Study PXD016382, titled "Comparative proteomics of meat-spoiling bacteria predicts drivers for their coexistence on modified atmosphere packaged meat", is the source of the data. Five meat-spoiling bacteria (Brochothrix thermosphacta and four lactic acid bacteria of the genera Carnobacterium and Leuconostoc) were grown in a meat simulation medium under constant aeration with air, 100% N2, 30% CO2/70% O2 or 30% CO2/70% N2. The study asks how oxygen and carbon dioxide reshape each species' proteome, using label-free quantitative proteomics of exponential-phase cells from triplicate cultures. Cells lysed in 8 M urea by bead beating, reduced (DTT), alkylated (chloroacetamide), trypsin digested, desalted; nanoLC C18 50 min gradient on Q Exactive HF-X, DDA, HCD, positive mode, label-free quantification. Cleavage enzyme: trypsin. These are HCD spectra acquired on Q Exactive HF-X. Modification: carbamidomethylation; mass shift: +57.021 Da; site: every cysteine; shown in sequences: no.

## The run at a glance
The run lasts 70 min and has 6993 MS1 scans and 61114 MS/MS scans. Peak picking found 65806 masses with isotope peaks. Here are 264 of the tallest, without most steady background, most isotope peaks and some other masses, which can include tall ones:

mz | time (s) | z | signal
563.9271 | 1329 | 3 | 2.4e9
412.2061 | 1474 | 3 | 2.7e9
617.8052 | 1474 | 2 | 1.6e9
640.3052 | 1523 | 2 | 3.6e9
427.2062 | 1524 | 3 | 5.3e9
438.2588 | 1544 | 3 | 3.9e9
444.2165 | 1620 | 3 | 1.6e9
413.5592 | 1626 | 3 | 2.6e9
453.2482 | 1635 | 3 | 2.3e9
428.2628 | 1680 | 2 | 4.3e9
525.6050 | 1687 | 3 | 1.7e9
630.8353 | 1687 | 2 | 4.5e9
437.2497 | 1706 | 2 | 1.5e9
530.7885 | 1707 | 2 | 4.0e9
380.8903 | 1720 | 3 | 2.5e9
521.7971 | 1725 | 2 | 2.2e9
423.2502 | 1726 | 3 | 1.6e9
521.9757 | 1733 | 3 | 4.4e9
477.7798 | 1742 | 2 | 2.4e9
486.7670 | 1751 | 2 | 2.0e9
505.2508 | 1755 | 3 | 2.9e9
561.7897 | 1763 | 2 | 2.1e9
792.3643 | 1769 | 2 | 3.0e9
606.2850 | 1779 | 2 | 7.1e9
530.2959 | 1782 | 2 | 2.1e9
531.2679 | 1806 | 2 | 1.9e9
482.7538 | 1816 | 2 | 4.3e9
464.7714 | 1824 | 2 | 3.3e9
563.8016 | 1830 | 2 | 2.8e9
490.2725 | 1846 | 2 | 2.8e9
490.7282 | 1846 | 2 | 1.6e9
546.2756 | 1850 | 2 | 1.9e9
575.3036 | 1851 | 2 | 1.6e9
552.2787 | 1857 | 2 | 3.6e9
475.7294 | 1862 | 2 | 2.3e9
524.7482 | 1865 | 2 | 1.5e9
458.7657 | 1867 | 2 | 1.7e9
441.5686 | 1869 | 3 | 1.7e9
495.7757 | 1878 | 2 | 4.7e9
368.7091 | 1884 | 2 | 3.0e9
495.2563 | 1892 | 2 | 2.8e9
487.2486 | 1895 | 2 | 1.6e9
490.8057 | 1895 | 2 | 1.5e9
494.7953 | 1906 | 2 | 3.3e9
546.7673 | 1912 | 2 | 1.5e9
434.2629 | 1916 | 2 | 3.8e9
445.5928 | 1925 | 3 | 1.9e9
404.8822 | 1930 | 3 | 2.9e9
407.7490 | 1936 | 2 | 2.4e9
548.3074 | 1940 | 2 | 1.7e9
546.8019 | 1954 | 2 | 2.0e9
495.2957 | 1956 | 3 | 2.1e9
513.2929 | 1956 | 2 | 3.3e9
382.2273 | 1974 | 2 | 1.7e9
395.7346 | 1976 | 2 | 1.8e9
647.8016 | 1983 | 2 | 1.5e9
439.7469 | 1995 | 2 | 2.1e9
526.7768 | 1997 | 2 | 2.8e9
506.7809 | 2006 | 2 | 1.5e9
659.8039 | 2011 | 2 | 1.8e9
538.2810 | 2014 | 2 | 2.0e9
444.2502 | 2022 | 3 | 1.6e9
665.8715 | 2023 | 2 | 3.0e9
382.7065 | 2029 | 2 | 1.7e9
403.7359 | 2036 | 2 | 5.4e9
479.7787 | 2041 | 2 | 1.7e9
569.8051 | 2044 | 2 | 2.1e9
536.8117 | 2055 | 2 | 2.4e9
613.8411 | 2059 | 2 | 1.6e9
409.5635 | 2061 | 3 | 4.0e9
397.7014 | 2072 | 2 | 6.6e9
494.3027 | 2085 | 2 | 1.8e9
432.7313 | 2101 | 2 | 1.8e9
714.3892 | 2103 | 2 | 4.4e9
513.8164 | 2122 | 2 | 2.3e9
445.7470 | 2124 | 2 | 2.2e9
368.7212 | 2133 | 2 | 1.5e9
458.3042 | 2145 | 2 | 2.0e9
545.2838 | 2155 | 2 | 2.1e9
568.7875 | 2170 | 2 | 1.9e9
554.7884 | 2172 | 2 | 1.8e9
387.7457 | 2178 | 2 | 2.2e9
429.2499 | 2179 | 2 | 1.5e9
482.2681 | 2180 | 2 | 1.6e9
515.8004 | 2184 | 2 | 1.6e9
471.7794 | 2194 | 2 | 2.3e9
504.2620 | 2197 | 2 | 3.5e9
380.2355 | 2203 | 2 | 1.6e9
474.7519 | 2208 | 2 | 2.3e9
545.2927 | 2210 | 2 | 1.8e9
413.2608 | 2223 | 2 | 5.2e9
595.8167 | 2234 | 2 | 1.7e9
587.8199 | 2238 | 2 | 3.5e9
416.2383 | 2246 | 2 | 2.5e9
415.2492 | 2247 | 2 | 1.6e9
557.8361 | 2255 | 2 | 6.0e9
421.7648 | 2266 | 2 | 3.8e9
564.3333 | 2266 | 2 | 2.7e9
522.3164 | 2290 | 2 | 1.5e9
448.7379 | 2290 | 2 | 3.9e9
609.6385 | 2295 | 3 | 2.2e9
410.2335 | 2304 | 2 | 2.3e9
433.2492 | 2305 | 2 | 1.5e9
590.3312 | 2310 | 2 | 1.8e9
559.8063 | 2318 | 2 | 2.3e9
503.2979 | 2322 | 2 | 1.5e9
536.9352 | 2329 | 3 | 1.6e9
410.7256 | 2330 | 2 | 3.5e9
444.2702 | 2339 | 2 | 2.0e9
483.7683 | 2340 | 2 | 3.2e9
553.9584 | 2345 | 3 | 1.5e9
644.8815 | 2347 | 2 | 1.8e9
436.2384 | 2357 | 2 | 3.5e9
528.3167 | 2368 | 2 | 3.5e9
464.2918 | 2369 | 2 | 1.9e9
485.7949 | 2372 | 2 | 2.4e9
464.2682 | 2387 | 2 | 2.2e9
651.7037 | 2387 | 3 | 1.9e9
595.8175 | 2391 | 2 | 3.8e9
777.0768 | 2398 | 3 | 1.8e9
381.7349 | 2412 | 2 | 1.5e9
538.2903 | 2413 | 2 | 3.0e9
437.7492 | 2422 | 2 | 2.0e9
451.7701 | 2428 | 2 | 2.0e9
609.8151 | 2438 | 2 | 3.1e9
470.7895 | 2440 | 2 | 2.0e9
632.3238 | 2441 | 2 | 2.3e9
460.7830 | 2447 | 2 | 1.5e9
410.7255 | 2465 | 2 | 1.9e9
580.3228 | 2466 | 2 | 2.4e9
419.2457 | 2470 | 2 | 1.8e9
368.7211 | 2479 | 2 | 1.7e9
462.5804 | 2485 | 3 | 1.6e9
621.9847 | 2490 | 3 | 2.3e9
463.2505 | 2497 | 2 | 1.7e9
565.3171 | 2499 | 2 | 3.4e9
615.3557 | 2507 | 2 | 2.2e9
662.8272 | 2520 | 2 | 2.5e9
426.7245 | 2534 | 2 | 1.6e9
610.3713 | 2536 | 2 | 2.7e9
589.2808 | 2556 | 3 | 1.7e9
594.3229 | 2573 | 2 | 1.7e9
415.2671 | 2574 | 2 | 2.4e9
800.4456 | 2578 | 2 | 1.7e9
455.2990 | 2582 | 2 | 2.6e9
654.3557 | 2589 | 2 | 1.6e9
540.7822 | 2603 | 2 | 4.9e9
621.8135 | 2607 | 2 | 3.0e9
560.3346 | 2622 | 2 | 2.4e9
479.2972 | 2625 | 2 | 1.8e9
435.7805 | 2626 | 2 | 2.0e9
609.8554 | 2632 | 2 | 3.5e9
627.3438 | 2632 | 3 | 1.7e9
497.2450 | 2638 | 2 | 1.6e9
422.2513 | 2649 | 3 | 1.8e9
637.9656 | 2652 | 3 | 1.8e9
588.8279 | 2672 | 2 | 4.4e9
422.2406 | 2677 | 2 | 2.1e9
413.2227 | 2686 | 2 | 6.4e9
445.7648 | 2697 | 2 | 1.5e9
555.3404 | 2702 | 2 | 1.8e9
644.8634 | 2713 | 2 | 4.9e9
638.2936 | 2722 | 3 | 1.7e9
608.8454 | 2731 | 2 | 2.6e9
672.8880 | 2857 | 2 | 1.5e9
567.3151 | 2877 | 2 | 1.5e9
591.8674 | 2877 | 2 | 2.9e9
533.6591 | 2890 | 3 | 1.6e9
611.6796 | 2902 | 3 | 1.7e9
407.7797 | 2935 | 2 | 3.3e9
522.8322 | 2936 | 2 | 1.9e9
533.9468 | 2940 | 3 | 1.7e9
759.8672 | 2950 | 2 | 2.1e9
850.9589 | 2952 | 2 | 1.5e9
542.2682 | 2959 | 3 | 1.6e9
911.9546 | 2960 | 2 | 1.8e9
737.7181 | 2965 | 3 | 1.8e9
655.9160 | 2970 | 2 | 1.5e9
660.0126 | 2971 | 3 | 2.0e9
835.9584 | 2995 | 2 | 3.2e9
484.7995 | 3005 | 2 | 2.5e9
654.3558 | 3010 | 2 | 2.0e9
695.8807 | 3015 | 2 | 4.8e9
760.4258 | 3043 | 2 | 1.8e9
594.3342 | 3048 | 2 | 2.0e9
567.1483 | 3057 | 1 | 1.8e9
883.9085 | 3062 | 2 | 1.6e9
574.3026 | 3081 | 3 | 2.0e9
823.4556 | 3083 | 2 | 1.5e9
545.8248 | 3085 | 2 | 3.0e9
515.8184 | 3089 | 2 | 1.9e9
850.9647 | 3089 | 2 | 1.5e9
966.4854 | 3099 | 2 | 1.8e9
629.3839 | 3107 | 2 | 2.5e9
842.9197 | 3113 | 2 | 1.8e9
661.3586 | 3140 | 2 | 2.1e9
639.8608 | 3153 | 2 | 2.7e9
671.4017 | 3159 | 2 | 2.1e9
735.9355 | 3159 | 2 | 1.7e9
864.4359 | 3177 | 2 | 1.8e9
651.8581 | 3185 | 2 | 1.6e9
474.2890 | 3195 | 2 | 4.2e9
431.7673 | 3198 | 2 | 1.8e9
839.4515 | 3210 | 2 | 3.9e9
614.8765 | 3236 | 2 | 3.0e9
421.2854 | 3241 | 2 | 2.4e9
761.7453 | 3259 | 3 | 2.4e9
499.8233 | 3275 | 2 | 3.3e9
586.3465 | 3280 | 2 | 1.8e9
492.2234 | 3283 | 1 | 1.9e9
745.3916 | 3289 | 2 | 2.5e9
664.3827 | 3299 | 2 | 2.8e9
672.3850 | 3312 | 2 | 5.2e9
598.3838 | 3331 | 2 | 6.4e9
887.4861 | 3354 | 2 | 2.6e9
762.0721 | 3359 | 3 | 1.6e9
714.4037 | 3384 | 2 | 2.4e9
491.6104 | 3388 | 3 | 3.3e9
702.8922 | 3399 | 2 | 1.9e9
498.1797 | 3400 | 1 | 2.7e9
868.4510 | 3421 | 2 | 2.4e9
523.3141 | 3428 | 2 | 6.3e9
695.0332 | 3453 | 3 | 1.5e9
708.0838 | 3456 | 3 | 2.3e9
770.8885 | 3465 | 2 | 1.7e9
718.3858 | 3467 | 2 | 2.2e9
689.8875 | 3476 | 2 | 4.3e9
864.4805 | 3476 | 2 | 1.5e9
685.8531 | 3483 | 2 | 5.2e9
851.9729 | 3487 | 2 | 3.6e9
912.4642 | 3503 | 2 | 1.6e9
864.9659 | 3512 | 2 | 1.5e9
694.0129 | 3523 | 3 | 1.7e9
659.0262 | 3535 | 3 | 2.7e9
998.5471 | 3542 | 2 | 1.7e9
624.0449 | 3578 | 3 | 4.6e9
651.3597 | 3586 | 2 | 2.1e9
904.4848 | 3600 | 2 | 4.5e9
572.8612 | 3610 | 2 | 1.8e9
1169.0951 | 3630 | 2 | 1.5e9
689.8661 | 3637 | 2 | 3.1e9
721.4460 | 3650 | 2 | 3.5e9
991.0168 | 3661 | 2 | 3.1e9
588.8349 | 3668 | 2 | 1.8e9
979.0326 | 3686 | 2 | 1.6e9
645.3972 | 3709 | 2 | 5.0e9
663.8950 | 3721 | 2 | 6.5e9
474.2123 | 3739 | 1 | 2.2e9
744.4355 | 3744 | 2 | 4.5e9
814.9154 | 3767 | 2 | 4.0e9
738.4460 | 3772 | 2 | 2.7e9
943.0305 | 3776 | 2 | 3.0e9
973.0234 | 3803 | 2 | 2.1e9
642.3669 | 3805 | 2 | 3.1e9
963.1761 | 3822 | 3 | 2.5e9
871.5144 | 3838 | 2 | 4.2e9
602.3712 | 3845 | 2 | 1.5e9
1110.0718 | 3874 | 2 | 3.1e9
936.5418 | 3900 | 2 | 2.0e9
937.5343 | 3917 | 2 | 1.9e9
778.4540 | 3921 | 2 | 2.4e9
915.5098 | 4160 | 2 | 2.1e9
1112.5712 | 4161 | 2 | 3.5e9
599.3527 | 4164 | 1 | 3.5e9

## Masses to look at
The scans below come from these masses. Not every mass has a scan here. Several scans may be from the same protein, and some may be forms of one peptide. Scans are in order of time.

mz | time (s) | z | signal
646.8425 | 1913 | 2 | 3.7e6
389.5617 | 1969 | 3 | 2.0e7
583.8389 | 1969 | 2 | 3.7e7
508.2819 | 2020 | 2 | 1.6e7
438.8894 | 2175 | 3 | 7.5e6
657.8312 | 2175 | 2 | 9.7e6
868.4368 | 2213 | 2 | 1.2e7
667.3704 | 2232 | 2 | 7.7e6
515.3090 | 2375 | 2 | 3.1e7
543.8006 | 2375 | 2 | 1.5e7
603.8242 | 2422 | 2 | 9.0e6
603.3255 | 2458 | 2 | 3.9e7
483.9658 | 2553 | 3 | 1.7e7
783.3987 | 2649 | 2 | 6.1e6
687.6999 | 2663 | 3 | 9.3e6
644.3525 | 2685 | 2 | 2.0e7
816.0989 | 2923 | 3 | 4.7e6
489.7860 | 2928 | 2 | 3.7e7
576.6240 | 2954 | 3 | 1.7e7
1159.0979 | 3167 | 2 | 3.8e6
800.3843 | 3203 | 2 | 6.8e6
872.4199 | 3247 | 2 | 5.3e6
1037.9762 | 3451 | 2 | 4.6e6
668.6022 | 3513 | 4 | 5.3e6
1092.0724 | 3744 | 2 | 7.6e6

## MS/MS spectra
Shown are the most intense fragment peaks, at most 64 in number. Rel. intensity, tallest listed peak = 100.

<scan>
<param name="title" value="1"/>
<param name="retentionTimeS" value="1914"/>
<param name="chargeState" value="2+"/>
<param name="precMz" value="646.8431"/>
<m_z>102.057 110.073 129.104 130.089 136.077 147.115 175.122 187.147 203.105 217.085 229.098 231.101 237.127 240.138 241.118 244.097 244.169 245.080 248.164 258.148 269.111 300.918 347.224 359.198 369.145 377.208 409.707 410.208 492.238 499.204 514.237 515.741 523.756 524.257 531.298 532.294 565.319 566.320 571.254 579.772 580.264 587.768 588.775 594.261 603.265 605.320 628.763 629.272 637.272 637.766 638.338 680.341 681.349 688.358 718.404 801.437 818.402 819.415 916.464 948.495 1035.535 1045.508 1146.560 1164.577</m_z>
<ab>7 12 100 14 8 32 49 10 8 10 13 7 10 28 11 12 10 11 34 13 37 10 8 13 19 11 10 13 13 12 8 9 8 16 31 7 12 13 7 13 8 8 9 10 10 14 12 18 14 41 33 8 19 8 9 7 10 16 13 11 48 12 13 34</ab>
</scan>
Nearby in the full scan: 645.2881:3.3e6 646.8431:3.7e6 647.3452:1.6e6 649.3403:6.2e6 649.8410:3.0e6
Assigned peaks: 147.115 = y(1), 248.164 = y(2), 377.208 = y(3), 492.238 = y(4), 605.320 = y(5), 718.404 = y(6), 948.495 = y(8), 1035.535 = y(9), 1164.577 = y(10), 258.148 = b(2), 688.358 = b(6), 801.437 = b(7), 916.464 = b(8), 1045.508 = b(9), 1146.560 = b(10), 129.104 = y(1)-18, 130.089 = y(1)-17, 359.198 = y(3)-18, 240.138 = b(2)-18, 241.118 = b(2)-17, 638.338 = prec-17^2, 102.057 = imm. E
Proposed sequence: KESTELLDETK 99%
Protein: Uncharacterized protein (CKN69_11470, A0A2R8A1N8)

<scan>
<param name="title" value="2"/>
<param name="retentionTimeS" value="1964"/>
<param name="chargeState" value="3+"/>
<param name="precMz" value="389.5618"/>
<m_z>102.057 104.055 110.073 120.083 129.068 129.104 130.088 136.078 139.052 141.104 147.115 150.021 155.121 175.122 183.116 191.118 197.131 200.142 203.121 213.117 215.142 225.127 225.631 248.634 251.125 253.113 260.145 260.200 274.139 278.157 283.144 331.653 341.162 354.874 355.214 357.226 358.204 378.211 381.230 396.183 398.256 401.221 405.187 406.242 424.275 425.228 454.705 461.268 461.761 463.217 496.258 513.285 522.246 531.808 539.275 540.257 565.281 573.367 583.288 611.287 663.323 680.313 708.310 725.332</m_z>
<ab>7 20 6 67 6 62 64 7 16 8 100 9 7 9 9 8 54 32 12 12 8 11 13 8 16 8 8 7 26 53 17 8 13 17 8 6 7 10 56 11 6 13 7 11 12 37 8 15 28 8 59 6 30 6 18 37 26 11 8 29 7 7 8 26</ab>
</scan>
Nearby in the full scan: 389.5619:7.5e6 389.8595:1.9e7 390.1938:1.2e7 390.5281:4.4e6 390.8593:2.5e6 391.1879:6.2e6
Assigned peaks: 147.115 = y(1), 260.200 = y(2), 573.367 = y(5), 406.242 = y(7)^2, 130.088 = y(1)-17, 461.268 = y(8)-18^2, 461.761 = y(8)-17^2, 200.142 = a(2), 110.073 = imm. H
Proposed sequence: NIQTHAELIK 90%
Protein: Uncharacterized protein (CKN69_11470, A0A2R8A1N8)

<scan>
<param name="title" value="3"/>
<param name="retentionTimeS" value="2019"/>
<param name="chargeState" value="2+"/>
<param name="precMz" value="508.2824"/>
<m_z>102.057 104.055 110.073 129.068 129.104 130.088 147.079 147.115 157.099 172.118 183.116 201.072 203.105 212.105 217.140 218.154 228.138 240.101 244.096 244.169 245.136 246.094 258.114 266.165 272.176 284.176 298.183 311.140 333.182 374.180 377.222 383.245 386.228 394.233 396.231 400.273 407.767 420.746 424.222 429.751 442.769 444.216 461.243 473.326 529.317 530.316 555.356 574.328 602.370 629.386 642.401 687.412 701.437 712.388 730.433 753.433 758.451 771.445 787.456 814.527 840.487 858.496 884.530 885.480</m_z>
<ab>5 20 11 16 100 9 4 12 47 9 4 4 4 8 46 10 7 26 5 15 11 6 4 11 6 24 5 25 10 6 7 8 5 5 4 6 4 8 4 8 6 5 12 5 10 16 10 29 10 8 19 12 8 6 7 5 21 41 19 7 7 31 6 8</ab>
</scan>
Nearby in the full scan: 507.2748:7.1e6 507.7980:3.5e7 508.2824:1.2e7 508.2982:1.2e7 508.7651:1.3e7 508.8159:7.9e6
Assigned peaks: 147.115 = y(1), 218.154 = y(2), 333.182 = y(3), 461.243 = y(4), 574.328 = y(5), 687.412 = y(6), 758.451 = y(7), 258.114 = b(2), 129.104 = y(1)-18, 130.088 = y(1)-17, 444.216 = y(4)-17, 240.101 = b(2)-18, 311.140 = b(3)-18, 424.222 = b(4)-18, 102.057 = a(1)
Proposed sequence: EQALLQDAK 99%
Protein: Uncharacterized protein (CKN69_11470, A0A2R8A1N8)
Likely co-fragmented peptide: MIEIEKPR, charge 2, m/z 508.29; its peaks: 245.136 = b(2), 272.176 = y(2), 374.180 = b(3), 400.273 = y(3), 529.317 = y(4), 642.401 = y(5), 771.445 = y(6), 884.530 = y(7)

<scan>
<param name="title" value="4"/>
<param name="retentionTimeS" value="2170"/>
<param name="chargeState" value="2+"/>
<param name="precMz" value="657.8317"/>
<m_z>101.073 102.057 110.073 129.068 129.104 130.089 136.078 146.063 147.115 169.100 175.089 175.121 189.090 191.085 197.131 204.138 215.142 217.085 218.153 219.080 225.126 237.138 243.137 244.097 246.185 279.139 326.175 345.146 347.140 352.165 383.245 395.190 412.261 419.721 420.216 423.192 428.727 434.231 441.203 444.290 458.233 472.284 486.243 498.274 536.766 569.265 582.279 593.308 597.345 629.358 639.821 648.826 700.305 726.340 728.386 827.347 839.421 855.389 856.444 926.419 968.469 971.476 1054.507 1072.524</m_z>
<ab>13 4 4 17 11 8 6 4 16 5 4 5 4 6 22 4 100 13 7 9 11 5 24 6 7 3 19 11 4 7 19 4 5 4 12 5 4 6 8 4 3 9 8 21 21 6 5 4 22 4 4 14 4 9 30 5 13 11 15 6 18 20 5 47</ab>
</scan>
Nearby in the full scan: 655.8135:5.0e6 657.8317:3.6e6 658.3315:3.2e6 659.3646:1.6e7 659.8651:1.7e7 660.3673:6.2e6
Assigned peaks: 147.115 = y(1), 246.185 = y(2), 383.245 = y(3), 498.274 = y(4), 597.345 = y(5), 728.386 = y(6), 856.444 = y(7), 428.727 = y(7)^2, 971.476 = y(8), 486.243 = y(8)^2, 1072.524 = y(9), 536.766 = y(9)^2, 593.308 = y(10)^2, 243.137 = b(2), 129.104 = y(1)-18, 130.089 = y(1)-17, 839.421 = y(7)-17, 419.721 = y(7)-18^2, 420.216 = y(7)-17^2, 1054.507 = y(9)-18, 225.126 = b(2)-18, 326.175 = b(3)-18, 441.203 = b(4)-18, 569.265 = b(5)-18, 700.305 = b(6)-18, 102.057 = a(1), 215.142 = a(2), 648.826 = prec-18^2, 189.090 = internal TD-28, 217.085 = internal TD, 237.138 = internal HV, 244.097 = internal DQ, 345.146 = internal TDQ, 352.165 = internal VDH, 458.233 = internal ITDQ, 101.073 = imm. Q, 110.073 = imm. H
Proposed sequence: EITDQMVDHVK 99%
Protein: Uncharacterized protein (CKN69_11470, A0A2R8A1N8)

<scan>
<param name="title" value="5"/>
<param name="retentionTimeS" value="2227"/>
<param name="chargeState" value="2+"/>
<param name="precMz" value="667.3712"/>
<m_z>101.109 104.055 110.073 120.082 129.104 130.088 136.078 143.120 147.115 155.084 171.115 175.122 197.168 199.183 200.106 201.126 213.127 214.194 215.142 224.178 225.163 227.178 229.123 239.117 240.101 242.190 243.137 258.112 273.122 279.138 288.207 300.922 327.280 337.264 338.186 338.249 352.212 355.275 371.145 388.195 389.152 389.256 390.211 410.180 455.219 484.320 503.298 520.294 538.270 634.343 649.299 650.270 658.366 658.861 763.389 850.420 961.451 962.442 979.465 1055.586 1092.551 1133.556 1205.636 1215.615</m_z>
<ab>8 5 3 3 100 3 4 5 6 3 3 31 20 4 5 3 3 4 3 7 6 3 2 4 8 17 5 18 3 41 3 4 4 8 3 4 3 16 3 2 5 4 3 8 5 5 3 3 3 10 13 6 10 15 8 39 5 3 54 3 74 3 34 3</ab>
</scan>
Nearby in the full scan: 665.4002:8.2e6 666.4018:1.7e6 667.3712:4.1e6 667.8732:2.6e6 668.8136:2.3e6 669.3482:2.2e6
Assigned peaks: 175.122 = y(1), 288.207 = y(2), 389.256 = y(3), 520.294 = y(4), 634.343 = y(5), 763.389 = y(6), 850.420 = y(7), 979.465 = y(8), 1092.551 = y(9), 1205.636 = y(10), 242.190 = b(2), 355.275 = b(3), 484.320 = b(4), 961.451 = y(8)-18, 962.442 = y(8)-17, 538.270 = y(9)-17^2, 224.178 = b(2)-18, 225.163 = b(2)-17, 337.264 = b(3)-18, 338.249 = b(3)-17, 101.109 = a(1), 214.194 = a(2), 327.280 = a(3), 658.366 = prec-18^2, 658.861 = prec-17^2, 199.183 = internal LI-28, 215.142 = internal TL, 227.178 = internal LI, 243.137 = internal IE, 104.055 = imm. M
Proposed sequence: KLIESENMTLR 99%
Protein: Uncharacterized protein (CKN69_11470, A0A2R8A1N8)

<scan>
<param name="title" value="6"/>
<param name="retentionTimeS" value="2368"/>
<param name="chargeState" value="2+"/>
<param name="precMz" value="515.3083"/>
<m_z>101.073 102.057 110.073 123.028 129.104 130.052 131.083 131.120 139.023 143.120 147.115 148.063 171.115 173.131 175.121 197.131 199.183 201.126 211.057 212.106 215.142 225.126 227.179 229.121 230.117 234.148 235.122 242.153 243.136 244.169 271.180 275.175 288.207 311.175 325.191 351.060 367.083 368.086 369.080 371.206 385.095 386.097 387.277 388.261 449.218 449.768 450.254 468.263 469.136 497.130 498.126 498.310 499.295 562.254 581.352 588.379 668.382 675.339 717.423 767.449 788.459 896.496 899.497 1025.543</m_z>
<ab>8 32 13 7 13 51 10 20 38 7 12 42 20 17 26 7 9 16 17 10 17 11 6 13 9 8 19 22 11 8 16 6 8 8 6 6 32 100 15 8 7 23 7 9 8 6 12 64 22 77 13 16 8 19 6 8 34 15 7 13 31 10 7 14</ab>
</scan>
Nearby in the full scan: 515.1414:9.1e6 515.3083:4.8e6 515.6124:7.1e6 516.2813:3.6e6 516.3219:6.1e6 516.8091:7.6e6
Assigned peaks: 147.115 = y(1), 275.175 = y(2), 388.261 = y(3), 588.379 = y(5), 717.423 = y(6), 788.459 = y(7), 242.153 = b(2), 129.104 = y(1)-18, 899.497 = y(8)-17, 450.254 = y(8)-17^2, 225.126 = b(2)-17, 101.073 = imm. Q, 102.057 = imm. E
Proposed sequence: LQAESILQK 90%
Protein: Uncharacterized protein (CKN69_11470, A0A2R8A1N8)

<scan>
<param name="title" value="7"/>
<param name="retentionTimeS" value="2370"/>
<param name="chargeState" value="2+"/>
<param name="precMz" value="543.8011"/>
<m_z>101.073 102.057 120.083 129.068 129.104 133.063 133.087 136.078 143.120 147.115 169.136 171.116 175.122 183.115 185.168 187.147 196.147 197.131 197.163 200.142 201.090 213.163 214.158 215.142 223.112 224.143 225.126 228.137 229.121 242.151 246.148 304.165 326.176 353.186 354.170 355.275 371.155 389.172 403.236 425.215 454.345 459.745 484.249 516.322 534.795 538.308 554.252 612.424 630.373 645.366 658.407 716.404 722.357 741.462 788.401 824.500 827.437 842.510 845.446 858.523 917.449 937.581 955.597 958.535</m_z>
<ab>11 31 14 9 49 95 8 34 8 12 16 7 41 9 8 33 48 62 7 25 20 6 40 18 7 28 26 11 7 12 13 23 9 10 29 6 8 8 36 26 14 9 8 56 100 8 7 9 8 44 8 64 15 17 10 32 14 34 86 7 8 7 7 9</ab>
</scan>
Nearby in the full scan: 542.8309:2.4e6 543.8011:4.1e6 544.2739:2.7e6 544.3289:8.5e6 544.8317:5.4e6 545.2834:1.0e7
Assigned peaks: 175.122 = y(1), 304.165 = y(2), 403.236 = y(3), 516.322 = y(4), 645.366 = y(5), 716.404 = y(6), 845.446 = y(7), 958.535 = y(8), 242.151 = b(2), 827.437 = y(7)-18, 224.143 = b(2)-18, 225.126 = b(2)-17, 353.186 = b(3)-18, 354.170 = b(3)-17, 554.252 = b(5)-17, 101.073 = a(1), 214.158 = a(2), 534.795 = prec-18^2, 185.168 = internal LV-28, 201.090 = internal EA, 213.163 = internal LV, 229.121 = internal VE, 102.057 = imm. E
Proposed sequence: QLEAELVER 99%
Protein: Uncharacterized protein (CKN69_11470, A0A2R8A1N8)
Likely co-fragmented peptide: KILVSAETIN, charge 2, m/z 544.33; its peaks: 133.063 = y(1), 246.148 = y(2), 355.275 = b(3), 454.345 = b(4), 741.462 = b(7), 842.510 = b(8), 955.597 = b(9)

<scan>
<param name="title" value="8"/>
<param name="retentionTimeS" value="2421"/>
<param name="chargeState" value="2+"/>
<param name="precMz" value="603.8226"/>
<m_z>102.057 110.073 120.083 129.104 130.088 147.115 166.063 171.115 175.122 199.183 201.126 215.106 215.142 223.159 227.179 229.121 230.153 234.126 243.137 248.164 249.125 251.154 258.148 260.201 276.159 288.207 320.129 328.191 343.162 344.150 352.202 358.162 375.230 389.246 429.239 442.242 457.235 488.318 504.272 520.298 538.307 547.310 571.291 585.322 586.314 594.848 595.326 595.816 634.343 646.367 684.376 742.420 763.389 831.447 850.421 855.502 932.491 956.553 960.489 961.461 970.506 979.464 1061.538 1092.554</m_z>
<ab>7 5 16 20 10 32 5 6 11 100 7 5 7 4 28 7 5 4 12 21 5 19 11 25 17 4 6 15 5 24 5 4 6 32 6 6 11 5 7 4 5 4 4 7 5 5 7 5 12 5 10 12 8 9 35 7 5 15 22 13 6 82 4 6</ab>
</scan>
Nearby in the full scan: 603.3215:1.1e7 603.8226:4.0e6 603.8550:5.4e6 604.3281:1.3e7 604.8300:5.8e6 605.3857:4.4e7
Assigned peaks: 175.122 = y(1), 288.207 = y(2), 520.298 = y(4), 634.343 = y(5), 763.389 = y(6), 850.421 = y(7), 979.464 = y(8), 1092.554 = y(9), 227.179 = b(2), 961.461 = y(8)-18, 199.183 = a(2), 102.057 = imm. E
Proposed sequence: LIESENMTLR as its M+1 isotope 99%
Protein: Uncharacterized protein (CKN69_11470, A0A2R8A1N8)

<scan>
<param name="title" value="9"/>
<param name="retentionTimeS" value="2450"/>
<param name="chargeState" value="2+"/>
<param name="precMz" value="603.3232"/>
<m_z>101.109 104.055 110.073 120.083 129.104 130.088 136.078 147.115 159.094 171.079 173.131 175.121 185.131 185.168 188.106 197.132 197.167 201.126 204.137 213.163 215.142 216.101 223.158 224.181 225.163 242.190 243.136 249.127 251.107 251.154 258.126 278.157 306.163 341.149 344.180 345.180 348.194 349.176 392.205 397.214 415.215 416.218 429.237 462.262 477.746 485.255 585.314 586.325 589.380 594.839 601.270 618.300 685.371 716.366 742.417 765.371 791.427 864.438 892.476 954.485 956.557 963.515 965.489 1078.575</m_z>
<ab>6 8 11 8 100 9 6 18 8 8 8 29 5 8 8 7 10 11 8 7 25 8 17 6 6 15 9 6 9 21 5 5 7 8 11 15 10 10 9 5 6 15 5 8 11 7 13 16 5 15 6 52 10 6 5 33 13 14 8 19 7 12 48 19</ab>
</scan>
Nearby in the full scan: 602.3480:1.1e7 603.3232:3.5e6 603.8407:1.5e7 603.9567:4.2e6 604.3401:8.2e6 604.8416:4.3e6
Assigned peaks: 147.115 = y(1), 349.176 = y(3), 462.262 = y(4), 791.427 = y(7), 892.476 = y(8), 963.515 = y(9), 243.136 = b(2), 129.104 = y(1)-18, 130.088 = y(1)-17, 397.214 = b(4)-18, 215.142 = a(2), 101.109 = imm. K
Proposed sequence: ELATSEIISDK 99%
Protein: Uncharacterized protein (CKN69_11470, A0A2R8A1N8)
Likely co-fragmented peptide: KLTVFPENMK, charge 2, m/z 603.84; its peaks: 242.190 = b(2), 278.157 = y(2), 589.380 = b(5), 618.300 = y(5), 765.371 = y(6), 864.438 = y(7), 965.489 = y(8), 1078.575 = y(9)

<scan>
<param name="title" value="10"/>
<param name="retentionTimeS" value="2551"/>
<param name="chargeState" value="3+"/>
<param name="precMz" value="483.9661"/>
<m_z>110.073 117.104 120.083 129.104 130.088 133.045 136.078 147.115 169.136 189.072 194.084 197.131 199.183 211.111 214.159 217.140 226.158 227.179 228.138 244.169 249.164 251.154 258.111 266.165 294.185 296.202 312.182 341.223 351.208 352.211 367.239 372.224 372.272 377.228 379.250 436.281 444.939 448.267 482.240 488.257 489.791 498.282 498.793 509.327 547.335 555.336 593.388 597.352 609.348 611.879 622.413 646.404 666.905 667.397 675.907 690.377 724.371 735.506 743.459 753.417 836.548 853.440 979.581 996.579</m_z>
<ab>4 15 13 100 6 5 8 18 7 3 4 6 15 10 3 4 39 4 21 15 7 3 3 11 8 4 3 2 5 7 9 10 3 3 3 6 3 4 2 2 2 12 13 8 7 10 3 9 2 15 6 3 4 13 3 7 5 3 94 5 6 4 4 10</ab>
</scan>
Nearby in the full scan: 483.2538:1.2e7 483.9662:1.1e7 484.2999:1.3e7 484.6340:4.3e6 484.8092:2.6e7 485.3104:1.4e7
Assigned peaks: 147.115 = y(1), 244.169 = y(2), 509.327 = y(4), 622.413 = y(5), 836.548 = y(7), 996.579 = y(8), 498.793 = y(8)^2, 555.336 = y(9)^2, 611.879 = y(10)^2, 675.907 = y(11)^2, 228.138 = b(2), 341.223 = b(3), 129.104 = y(1)-18, 130.088 = y(1)-17, 226.158 = y(2)-18, 489.791 = y(8)-18^2, 666.905 = y(11)-18^2, 667.397 = y(11)-17^2, 211.111 = b(2)-17, 379.250 = internal IHK, 488.257 = internal LICT, 110.073 = imm. H, 133.045 = imm. C(cam)
Proposed sequence: VQLICTLIHKPK 99%
Protein: Sodium ABC transporter ATP-binding protein (CKN69_12965, A0A2R8A1R8)

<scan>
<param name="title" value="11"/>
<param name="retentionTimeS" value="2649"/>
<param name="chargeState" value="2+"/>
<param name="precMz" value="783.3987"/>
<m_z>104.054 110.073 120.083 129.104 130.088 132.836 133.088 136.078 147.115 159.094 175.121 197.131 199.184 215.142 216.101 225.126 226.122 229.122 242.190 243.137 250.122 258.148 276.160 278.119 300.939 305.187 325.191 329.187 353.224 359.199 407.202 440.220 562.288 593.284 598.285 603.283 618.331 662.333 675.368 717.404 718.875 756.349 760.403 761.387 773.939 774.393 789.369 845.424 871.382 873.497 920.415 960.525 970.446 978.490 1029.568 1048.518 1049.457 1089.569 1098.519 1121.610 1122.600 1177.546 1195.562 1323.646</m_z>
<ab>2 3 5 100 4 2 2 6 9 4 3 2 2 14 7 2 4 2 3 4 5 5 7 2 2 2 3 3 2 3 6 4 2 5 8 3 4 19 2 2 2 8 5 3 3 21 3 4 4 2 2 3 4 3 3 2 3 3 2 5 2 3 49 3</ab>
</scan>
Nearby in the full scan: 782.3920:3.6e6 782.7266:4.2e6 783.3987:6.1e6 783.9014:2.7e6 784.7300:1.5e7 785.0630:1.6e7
Assigned peaks: 147.115 = y(1), 276.160 = y(2), 407.202 = y(3), 593.284 = y(4), 756.349 = y(5), 871.382 = y(6), 970.446 = y(7), 1195.562 = y(9), 598.285 = y(9)^2, 662.333 = y(10)^2, 718.875 = y(11)^2, 243.137 = b(2), 129.104 = y(1)-18, 130.088 = y(1)-17, 258.148 = y(2)-18, 1177.546 = y(9)-18, 225.126 = b(2)-18, 353.224 = b(3)-18, 215.142 = a(2), 774.393 = prec-18^2, 226.122 = internal PQ, 242.190 = internal IK, 325.191 = internal PQV, 440.220 = internal PQVD, 603.283 = internal PQVDY, 789.369 = internal PQVDYW, 104.054 = imm. M, 136.078 = imm. Y, 159.094 = imm. W
Proposed sequence: EIKPQVDYWMEK 99%
Protein: Sodium ABC transporter ATP-binding protein (CKN69_12965, A0A2R8A1R8)

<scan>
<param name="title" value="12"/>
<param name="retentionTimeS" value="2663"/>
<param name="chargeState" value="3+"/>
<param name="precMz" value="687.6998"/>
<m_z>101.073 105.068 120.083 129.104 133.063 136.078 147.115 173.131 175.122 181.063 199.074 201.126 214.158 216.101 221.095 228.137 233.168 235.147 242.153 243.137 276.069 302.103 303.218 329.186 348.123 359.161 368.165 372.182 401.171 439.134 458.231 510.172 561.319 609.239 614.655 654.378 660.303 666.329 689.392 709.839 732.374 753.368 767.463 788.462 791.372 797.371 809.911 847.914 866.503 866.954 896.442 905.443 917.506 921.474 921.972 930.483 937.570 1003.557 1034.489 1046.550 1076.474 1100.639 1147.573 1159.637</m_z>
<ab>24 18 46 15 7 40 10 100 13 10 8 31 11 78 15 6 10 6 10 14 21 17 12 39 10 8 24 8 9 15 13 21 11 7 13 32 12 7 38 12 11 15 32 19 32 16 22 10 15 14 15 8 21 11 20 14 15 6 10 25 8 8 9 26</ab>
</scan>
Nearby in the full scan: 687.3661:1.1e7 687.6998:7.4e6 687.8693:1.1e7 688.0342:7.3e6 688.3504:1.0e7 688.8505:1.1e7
Assigned peaks: 147.115 = y(1), 303.218 = y(2), 905.443 = y(7), 1034.489 = y(8), 1147.573 = y(9), 753.368 = y(12)^2, 809.911 = y(13)^2, 930.483 = y(15)^2, 201.126 = b(2), 329.186 = b(3), 129.104 = y(1)-18, 921.474 = y(15)-18^2, 921.972 = y(15)-17^2, 173.131 = a(2), 359.161 = internal ETQ, 372.182 = internal LEE, 101.073 = imm. Q
Proposed sequence: TVQLLETQLEEEQTDRK as its M+1 isotope 99%
Protein: Uncharacterized protein (CKN69_11470, A0A2R8A1N8)

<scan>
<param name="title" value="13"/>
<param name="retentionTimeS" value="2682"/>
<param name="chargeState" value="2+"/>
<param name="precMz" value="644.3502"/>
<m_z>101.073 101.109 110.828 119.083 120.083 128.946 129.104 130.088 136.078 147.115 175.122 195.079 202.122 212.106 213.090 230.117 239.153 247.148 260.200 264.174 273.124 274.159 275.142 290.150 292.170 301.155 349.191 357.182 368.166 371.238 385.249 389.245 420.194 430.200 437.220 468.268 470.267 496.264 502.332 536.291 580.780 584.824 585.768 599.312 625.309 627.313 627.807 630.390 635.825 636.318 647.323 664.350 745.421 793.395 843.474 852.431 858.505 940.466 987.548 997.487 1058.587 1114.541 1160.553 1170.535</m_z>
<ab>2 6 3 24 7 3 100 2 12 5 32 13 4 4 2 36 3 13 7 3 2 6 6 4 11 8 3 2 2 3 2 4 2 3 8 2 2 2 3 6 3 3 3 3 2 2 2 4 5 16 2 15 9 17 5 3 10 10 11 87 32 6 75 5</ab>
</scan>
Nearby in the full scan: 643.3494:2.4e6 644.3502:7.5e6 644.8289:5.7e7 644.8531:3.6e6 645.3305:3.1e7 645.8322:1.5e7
Assigned peaks: 147.115 = y(1), 260.200 = y(2), 389.245 = y(3), 502.332 = y(4), 630.390 = y(5), 745.421 = y(6), 858.505 = y(7), 987.548 = y(8), 1058.587 = y(9), 230.117 = b(2), 301.155 = b(3), 430.200 = b(4), 129.104 = y(1)-18, 130.088 = y(1)-17, 371.238 = y(3)-18, 584.824 = y(10)-18^2, 212.106 = b(2)-18, 213.090 = b(2)-17, 202.122 = a(2), 357.182 = internal LDQ, 470.267 = internal LDQL, 101.073 = imm. Q, 101.109 = imm. K
Proposed sequence: TQAELDQLELK 99%
Protein: Uncharacterized protein (CKN69_11470, A0A2R8A1N8)
Likely co-fragmented peptide: KYGFEQVFDR, charge 2, m/z 644.83; its peaks: 175.122 = y(1), 290.150 = y(2), 292.170 = b(2), 349.191 = b(3), 437.220 = y(3), 496.264 = b(4), 536.291 = y(4), 625.309 = b(5), 664.350 = y(5), 793.395 = y(6), 852.431 = b(7), 940.466 = y(7), 997.487 = y(8), 1114.541 = b(9), 1160.553 = y(9)

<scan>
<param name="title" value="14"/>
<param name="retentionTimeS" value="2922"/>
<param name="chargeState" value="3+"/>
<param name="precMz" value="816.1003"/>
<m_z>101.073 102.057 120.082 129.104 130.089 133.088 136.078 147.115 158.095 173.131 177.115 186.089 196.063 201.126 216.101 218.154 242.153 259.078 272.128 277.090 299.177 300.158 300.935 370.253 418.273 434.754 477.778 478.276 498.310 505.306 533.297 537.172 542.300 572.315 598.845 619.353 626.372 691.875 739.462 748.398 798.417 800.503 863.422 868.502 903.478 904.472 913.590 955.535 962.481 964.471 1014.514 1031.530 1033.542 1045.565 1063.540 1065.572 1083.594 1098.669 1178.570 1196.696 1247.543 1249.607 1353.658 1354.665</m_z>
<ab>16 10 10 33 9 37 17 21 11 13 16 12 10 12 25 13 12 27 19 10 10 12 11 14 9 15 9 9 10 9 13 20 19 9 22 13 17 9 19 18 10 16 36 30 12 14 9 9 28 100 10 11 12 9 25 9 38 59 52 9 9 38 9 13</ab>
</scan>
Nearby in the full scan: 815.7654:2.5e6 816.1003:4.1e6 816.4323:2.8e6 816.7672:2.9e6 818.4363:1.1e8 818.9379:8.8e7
Assigned peaks: 147.115 = y(1), 218.154 = y(2), 418.273 = y(4), 505.306 = y(5), 619.353 = y(6), 748.398 = y(7), 863.422 = y(8), 964.471 = y(9), 1063.540 = y(10), 1178.570 = y(11), 1249.607 = y(12), 370.253 = b(3), 498.310 = b(4), 626.372 = b(5), 739.462 = b(6), 868.502 = b(7), 434.754 = b(7)^2, 955.535 = b(8), 478.276 = b(8)^2, 1083.594 = b(9), 542.300 = b(9)^2, 598.845 = b(10)^2, 691.875 = b(12)^2, 1014.514 = b(18)^2, 129.104 = y(1)-18, 130.089 = y(1)-17, 201.126 = y(2)-17, 120.082 = b(2)-18^2, 177.115 = b(3)-17^2, 533.297 = b(9)-18^2, 962.481 = b(17)-17^2, 216.101 = internal SQ, 242.153 = internal QI, 300.158 = internal LAD, 101.073 = imm. Q, 102.057 = imm. E
Proposed sequence: KQIQQLESQLADVTDENSSLAK as its M+1 isotope 99%
Protein: Uncharacterized protein (CKN69_11470, A0A2R8A1N8)

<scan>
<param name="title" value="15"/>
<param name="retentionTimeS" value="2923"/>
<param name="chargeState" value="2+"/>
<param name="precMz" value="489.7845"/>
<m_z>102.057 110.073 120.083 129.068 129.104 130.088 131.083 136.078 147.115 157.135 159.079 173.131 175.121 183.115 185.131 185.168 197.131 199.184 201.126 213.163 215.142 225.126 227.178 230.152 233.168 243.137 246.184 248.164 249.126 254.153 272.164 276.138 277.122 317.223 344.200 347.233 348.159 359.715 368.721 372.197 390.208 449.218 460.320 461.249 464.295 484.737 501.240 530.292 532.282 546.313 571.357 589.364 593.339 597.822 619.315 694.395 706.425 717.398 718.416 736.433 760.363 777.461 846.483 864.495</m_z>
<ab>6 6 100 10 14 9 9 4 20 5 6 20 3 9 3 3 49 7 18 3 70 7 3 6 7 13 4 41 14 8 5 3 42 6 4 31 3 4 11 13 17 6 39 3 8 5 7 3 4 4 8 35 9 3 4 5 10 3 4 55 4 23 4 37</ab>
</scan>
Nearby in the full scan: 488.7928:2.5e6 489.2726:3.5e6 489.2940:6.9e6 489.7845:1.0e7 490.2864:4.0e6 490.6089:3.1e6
Assigned peaks: 147.115 = y(1), 248.164 = y(2), 347.233 = y(3), 460.320 = y(4), 589.364 = y(5), 736.433 = y(6), 368.721 = y(6)^2, 243.137 = b(2), 390.208 = b(3), 129.104 = y(1)-18, 130.088 = y(1)-17, 230.152 = y(2)-18, 571.357 = y(5)-18, 359.715 = y(6)-18^2, 225.126 = b(2)-18, 372.197 = b(3)-18, 501.240 = b(4)-18, 102.057 = a(1), 215.142 = a(2), 185.168 = internal IV-28, 213.163 = internal IV, 249.126 = internal FE-28, 277.122 = internal FE, 120.083 = imm. F
Proposed sequence: EIFEIVTK 99%
Protein: Sodium ABC transporter ATP-binding protein (CKN69_12965, A0A2R8A1R8)
Likely co-fragmented peptide: ISAIEFAVK, charge 2, m/z 489.29; its peaks: 201.126 = b(2), 246.184 = y(2), 272.164 = b(3), 317.223 = y(3), 464.295 = y(4), 593.339 = y(5), 706.425 = y(6), 777.461 = y(7), 864.495 = y(8)

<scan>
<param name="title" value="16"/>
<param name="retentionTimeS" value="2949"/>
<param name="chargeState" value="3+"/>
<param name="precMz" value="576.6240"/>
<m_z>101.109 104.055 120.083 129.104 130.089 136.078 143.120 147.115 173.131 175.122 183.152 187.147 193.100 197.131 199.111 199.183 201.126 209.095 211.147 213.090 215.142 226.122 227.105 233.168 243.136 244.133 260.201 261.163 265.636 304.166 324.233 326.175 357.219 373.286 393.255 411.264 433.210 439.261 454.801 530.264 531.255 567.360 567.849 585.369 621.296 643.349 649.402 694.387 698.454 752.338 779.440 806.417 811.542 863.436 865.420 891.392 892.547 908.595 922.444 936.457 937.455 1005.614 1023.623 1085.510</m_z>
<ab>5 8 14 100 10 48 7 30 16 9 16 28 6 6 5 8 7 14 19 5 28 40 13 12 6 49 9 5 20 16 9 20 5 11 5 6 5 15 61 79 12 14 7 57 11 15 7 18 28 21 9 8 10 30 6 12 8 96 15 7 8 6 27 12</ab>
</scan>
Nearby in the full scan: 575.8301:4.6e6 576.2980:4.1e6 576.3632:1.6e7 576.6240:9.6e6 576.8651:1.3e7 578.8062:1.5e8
Assigned peaks: 175.122 = y(1), 304.166 = y(2), 433.210 = y(3), 530.264 = y(4), 265.636 = y(4)^2, 643.349 = y(5), 806.417 = y(6), 863.436 = y(7), 621.296 = b(5), 752.338 = b(6), 865.420 = b(7), 922.444 = b(8), 1085.510 = b(9), 211.147 = b(2)-17, 326.175 = b(3)-17, 101.109 = a(1), 104.055 = imm. M, 136.078 = imm. Y
Proposed sequence: KVDYDMIGYLPEER 99%
Protein: Sodium ABC transporter ATP-binding protein (CKN69_12965, A0A2R8A1R8)
Likely co-fragmented peptide: KDPIIPDLIK, charge 2, m/z 576.36; its peaks: 147.115 = y(1), 244.133 = b(2), 260.201 = y(2), 373.286 = y(3), 567.360 = b(5), 585.369 = y(5), 698.454 = y(6), 779.440 = b(7), 811.542 = y(7), 908.595 = y(8), 1005.614 = b(9), 1023.623 = y(9)

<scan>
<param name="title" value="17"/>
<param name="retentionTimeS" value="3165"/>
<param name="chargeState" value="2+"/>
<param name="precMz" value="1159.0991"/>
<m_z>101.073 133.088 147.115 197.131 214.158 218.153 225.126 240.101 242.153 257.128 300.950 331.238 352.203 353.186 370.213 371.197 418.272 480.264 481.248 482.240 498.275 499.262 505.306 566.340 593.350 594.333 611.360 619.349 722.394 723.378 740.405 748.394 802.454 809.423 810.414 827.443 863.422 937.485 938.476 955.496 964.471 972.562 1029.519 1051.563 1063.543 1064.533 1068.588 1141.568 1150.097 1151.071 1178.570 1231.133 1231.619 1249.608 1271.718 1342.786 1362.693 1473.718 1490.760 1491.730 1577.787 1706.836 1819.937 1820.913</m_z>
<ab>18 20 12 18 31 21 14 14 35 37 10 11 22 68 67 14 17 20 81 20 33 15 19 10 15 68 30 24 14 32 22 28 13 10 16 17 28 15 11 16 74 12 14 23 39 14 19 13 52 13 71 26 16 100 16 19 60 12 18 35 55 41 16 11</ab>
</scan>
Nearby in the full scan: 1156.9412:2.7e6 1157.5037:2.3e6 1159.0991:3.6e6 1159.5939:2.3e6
Assigned peaks: 147.115 = y(1), 218.153 = y(2), 331.238 = y(3), 418.272 = y(4), 505.306 = y(5), 619.349 = y(6), 748.394 = y(7), 863.422 = y(8), 964.471 = y(9), 1063.543 = y(10), 1178.570 = y(11), 1249.608 = y(12), 1362.693 = y(13), 1490.760 = y(14), 1577.787 = y(15), 1706.836 = y(16), 242.153 = b(2), 370.213 = b(3), 498.275 = b(4), 611.360 = b(5), 740.405 = b(6), 827.443 = b(7), 955.496 = b(8), 1068.588 = b(9), 1473.718 = y(14)-17, 1029.519 = y(19)-18^2, 225.126 = b(2)-17, 352.203 = b(3)-18, 353.186 = b(3)-17, 480.264 = b(4)-18, 481.248 = b(4)-17, 593.350 = b(5)-18, 594.333 = b(5)-17, 722.394 = b(6)-18, 723.378 = b(6)-17, 809.423 = b(7)-18, 810.414 = b(7)-17, 937.485 = b(8)-18, 938.476 = b(8)-17, 1051.563 = b(9)-17, 101.073 = a(1), 214.158 = a(2), 1150.097 = prec-18^2, 257.128 = internal QQ, 371.197 = internal QLE, 499.262 = internal QQLE
Proposed sequence: QIQQLESQLADVTDENSSLAK 99%
Protein: Uncharacterized protein (CKN69_11470, A0A2R8A1N8)

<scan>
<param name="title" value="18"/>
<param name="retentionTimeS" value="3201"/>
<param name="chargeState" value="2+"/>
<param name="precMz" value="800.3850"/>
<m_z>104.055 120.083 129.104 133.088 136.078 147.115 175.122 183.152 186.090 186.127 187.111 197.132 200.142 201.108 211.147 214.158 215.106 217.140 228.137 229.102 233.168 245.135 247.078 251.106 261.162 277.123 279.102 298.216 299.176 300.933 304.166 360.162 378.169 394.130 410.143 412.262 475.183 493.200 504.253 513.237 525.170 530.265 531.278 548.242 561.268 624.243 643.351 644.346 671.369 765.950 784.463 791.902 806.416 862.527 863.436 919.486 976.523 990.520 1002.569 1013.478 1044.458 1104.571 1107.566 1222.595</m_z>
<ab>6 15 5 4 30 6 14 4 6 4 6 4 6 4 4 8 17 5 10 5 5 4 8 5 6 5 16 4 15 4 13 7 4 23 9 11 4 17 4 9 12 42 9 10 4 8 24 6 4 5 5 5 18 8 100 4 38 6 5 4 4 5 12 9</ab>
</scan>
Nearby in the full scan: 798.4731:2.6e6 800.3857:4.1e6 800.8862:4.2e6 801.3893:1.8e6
Relative to scan 16, the neutral mass is about 128.09 Da lighter. The peaks in common include scan 16's y(1), y(2), y(4), y(5), y(6) and y(7). Moved by the same mass: that scan's b(5) to 493.200 (b(4) here), b(6) to 624.243 (b(5) here).
Assigned peaks: 175.122 = y(1), 304.166 = y(2), 530.265 = y(4), 643.351 = y(5), 806.416 = y(6), 863.436 = y(7), 976.523 = y(8), 1107.566 = y(9), 1222.595 = y(10), 215.106 = b(2), 378.169 = b(3), 493.200 = b(4), 624.243 = b(5), 513.237 = y(4)-17, 360.162 = b(3)-18, 187.111 = a(2), 183.152 = internal LP-28, 211.147 = internal LP, 217.140 = internal MI-28, 245.135 = internal MI, 247.078 = internal DM, 251.106 = internal DY-28, 279.102 = internal DY, 394.130 = internal DYD, 410.143 = internal YDM, 525.170 = internal DYDM, 104.055 = imm. M, 136.078 = imm. Y
Proposed sequence: VDYDMIGYLPEER 99%
Protein: Sodium ABC transporter ATP-binding protein (CKN69_12965, A0A2R8A1R8)

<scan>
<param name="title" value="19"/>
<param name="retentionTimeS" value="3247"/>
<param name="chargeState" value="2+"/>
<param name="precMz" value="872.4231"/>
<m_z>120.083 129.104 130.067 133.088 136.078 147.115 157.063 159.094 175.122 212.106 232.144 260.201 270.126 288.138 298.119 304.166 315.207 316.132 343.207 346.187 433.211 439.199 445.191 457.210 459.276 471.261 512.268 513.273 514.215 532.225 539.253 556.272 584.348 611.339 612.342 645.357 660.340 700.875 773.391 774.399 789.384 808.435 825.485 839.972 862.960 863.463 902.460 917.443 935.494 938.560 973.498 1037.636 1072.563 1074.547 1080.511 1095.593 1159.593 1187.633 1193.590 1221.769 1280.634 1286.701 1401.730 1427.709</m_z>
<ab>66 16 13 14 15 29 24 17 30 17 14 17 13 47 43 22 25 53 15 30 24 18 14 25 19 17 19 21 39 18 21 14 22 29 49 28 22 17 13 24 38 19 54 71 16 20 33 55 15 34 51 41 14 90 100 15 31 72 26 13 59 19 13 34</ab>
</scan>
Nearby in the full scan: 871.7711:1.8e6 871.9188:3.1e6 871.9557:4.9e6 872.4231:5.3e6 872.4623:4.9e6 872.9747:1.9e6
Assigned peaks: 175.122 = y(1), 304.166 = y(2), 433.211 = y(3), 660.340 = y(5), 789.384 = y(6), 917.443 = y(7), 1080.511 = y(8), 1193.590 = y(9), 1280.634 = y(10), 1427.709 = y(11), 316.132 = b(2), 445.191 = b(3)-18, 532.225 = b(4)-18, 288.138 = a(2), 120.083 = imm. F, 136.078 = imm. Y, 159.094 = imm. W
Proposed sequence: EWFSLYQEQVEER as its M+1 isotope 99%
Protein: Uncharacterized protein (CKN69_11470, A0A2R8A1N8)

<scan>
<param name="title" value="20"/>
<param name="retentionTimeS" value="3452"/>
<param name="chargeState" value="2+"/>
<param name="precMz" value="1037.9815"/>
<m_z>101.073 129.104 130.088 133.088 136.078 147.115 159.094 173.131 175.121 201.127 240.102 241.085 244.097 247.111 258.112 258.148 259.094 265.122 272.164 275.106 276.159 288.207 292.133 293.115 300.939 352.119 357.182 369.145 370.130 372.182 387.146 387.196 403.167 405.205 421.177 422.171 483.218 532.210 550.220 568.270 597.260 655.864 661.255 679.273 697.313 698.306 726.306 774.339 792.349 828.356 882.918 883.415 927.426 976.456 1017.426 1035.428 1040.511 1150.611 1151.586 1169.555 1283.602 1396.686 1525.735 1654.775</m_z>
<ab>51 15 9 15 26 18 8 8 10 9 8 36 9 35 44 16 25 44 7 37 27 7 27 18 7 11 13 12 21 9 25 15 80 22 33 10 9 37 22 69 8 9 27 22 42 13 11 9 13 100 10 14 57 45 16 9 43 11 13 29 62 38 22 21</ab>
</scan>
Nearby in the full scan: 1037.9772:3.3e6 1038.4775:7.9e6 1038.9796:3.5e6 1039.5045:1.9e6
Assigned peaks: 147.115 = y(1), 276.159 = y(2), 405.205 = y(3), 568.270 = y(4), 697.313 = y(5), 828.356 = y(6), 927.426 = y(7), 1040.511 = y(8), 1169.555 = y(9), 1283.602 = y(10), 1396.686 = y(11), 1525.735 = y(12), 1654.775 = y(13), 293.115 = b(2), 421.177 = b(3), 550.220 = b(4), 679.273 = b(5), 792.349 = b(6), 129.104 = y(1)-18, 130.088 = y(1)-17, 258.148 = y(2)-18, 387.196 = y(3)-18, 882.918 = y(14)-18^2, 883.415 = y(14)-17^2, 275.106 = b(2)-18, 403.167 = b(3)-18, 532.210 = b(4)-18, 661.255 = b(5)-18, 774.339 = b(6)-18, 1017.426 = b(8)-18, 265.122 = a(2), 240.102 = internal QE-18, 241.085 = internal EE-18, 244.097 = internal NE, 258.112 = internal QE, 259.094 = internal EE, 292.133 = internal YQ, 357.182 = internal ELN, 372.182 = internal EEL, 101.073 = imm. Q, 136.078 = imm. Y
Proposed sequence: EYQEELNELVMEYEEK 99%
Protein: Uncharacterized protein (CKN69_11470, A0A2R8A1N8)

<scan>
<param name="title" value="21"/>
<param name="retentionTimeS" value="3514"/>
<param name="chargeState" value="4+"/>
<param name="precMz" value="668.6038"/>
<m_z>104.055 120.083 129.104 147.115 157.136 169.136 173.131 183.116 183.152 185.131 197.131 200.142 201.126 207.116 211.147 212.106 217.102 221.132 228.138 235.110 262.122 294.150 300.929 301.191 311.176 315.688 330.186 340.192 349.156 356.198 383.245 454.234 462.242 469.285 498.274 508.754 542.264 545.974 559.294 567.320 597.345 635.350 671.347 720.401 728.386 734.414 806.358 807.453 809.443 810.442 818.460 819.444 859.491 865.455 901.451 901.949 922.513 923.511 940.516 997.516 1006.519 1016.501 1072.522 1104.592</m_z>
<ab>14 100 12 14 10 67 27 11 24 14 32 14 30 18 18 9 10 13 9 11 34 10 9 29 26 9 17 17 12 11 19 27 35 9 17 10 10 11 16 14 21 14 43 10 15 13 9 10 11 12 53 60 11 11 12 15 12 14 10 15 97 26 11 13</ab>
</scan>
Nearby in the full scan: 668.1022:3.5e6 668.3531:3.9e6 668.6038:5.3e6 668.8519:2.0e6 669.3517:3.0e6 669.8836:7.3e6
Assigned peaks: 147.115 = y(1), 383.245 = y(3), 498.274 = y(4), 597.345 = y(5), 728.386 = y(6), 1072.522 = y(9), 901.451 = y(15)^2, 1006.519 = y(17)^2, 671.347 = y(17)^3, 201.126 = b(2), 462.242 = b(4), 559.294 = b(5), 129.104 = y(1)-18, 997.516 = y(17)-18^2, 183.116 = b(2)-18, 330.186 = b(3)-18, 542.264 = b(5)-17, 173.131 = a(2), 311.176 = internal NPV, 340.192 = internal PLE, 349.156 = internal SFN, 104.055 = imm. M, 120.083 = imm. F, 901.949 = y(15)^2 iso1
Proposed sequence: LSFNPVPLEETKEITDQMVDHVK as its M+2 isotope 99%
Protein: Uncharacterized protein (CKN69_11470, A0A2R8A1N8)

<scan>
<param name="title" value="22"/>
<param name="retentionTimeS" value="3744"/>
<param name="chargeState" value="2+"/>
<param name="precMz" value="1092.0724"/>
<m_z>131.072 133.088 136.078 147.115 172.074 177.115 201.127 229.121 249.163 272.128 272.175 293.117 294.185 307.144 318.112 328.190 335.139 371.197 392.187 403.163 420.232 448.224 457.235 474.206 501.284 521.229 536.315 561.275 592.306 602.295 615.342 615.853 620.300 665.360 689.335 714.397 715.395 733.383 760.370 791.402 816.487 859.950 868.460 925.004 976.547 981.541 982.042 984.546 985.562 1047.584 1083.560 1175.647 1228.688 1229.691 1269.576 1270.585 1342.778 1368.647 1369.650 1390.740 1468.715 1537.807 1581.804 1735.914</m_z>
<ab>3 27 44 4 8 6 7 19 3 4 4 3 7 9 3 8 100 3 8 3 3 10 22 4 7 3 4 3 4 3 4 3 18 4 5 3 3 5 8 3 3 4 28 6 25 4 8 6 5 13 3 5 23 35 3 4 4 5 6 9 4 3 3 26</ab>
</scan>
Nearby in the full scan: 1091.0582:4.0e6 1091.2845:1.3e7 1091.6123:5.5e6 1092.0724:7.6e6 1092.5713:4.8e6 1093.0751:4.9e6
Assigned peaks: 147.115 = y(1), 294.185 = y(2), 536.315 = y(4), 665.360 = y(5), 976.547 = y(8), 1047.584 = y(9), 1175.647 = y(10), 1390.740 = y(12), 1537.807 = y(13), 1735.914 = y(15), 868.460 = y(15)^2, 925.004 = y(16)^2, 172.074 = b(2), 335.139 = b(3), 448.224 = b(4), 859.950 = y(15)-17^2, 318.112 = b(3)-17, 307.144 = a(3), 420.232 = a(4), 1083.560 = prec-17^2, 561.275 = internal PTFSQ, 689.335 = internal PTFSQQ, 136.078 = imm. Y
Proposed sequence: NGYIPTFSQQAPTLEEIFK 99%
Protein: Sodium ABC transporter ATP-binding protein (CKN69_12965, A0A2R8A1R8)

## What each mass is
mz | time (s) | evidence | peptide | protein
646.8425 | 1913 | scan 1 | KESTELLDETK | Uncharacterized protein (A0A2R8A1N8)
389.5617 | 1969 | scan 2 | NIQTHAELIK | Uncharacterized protein (A0A2R8A1N8)
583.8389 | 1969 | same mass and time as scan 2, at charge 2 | NIQTHAELIK | Uncharacterized protein (A0A2R8A1N8)
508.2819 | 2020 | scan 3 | EQALLQDAK | Uncharacterized protein (A0A2R8A1N8)
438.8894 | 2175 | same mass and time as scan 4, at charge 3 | EITDQMVDHVK | Uncharacterized protein (A0A2R8A1N8)
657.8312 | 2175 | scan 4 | EITDQMVDHVK | Uncharacterized protein (A0A2R8A1N8)
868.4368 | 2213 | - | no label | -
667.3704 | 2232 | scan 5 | KLIESENMTLR | Uncharacterized protein (A0A2R8A1N8)
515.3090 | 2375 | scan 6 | LQAESILQK | Uncharacterized protein (A0A2R8A1N8)
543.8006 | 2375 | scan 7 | QLEAELVER | Uncharacterized protein (A0A2R8A1N8)
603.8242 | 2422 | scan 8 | LIESENMTLR as its M+1 isotope | Uncharacterized protein (A0A2R8A1N8)
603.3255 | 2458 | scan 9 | ELATSEIISDK | Uncharacterized protein (A0A2R8A1N8)
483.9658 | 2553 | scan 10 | VQLICTLIHKPK | Sodium ABC transporter ATP-binding protein (A0A2R8A1R8)
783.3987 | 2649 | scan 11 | EIKPQVDYWMEK | Sodium ABC transporter ATP-binding protein (A0A2R8A1R8)
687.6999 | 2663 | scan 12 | TVQLLETQLEEEQTDRK as its M+1 isotope | Uncharacterized protein (A0A2R8A1N8)
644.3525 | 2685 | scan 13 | TQAELDQLELK | Uncharacterized protein (A0A2R8A1N8)
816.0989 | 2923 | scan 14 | KQIQQLESQLADVTDENSSLAK as its M+1 isotope | Uncharacterized protein (A0A2R8A1N8)
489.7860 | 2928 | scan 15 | EIFEIVTK | Sodium ABC transporter ATP-binding protein (A0A2R8A1R8)
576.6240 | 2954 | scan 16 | KVDYDMIGYLPEER | Sodium ABC transporter ATP-binding protein (A0A2R8A1R8)
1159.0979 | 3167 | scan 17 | QIQQLESQLADVTDENSSLAK | Uncharacterized protein (A0A2R8A1N8)
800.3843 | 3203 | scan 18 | VDYDMIGYLPEER | Sodium ABC transporter ATP-binding protein (A0A2R8A1R8)
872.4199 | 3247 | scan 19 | EWFSLYQEQVEER as its M+1 isotope | Uncharacterized protein (A0A2R8A1N8)
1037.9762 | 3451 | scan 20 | EYQEELNELVMEYEEK | Uncharacterized protein (A0A2R8A1N8)
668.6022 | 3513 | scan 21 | LSFNPVPLEETKEITDQMVDHVK as its M+2 isotope | Uncharacterized protein (A0A2R8A1N8)
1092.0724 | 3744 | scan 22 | NGYIPTFSQQAPTLEEIFK | Sodium ABC transporter ATP-binding protein (A0A2R8A1R8)

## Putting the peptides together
- Scans 1, 2, 3, 4, 5, 6, 7, 8, 9, 12, 13, 14, 17, 19, 20 and 21: 16 peptides of Uncharacterized protein (CKN69_11470, A0A2R8A1N8). These scans cover residues 12-34, 66-81, 102-110, 168-185, 197-207, 215-225, 244-256, 268-278 and 372-430 of its 437 residues.
- Scans 10, 11, 15, 16, 18 and 22: 6 peptides of Sodium ABC transporter ATP-binding protein (CKN69_12965, A0A2R8A1R8). These scans cover residues 67-80, 105-116, 138-149 and 265-291 of its 301 residues.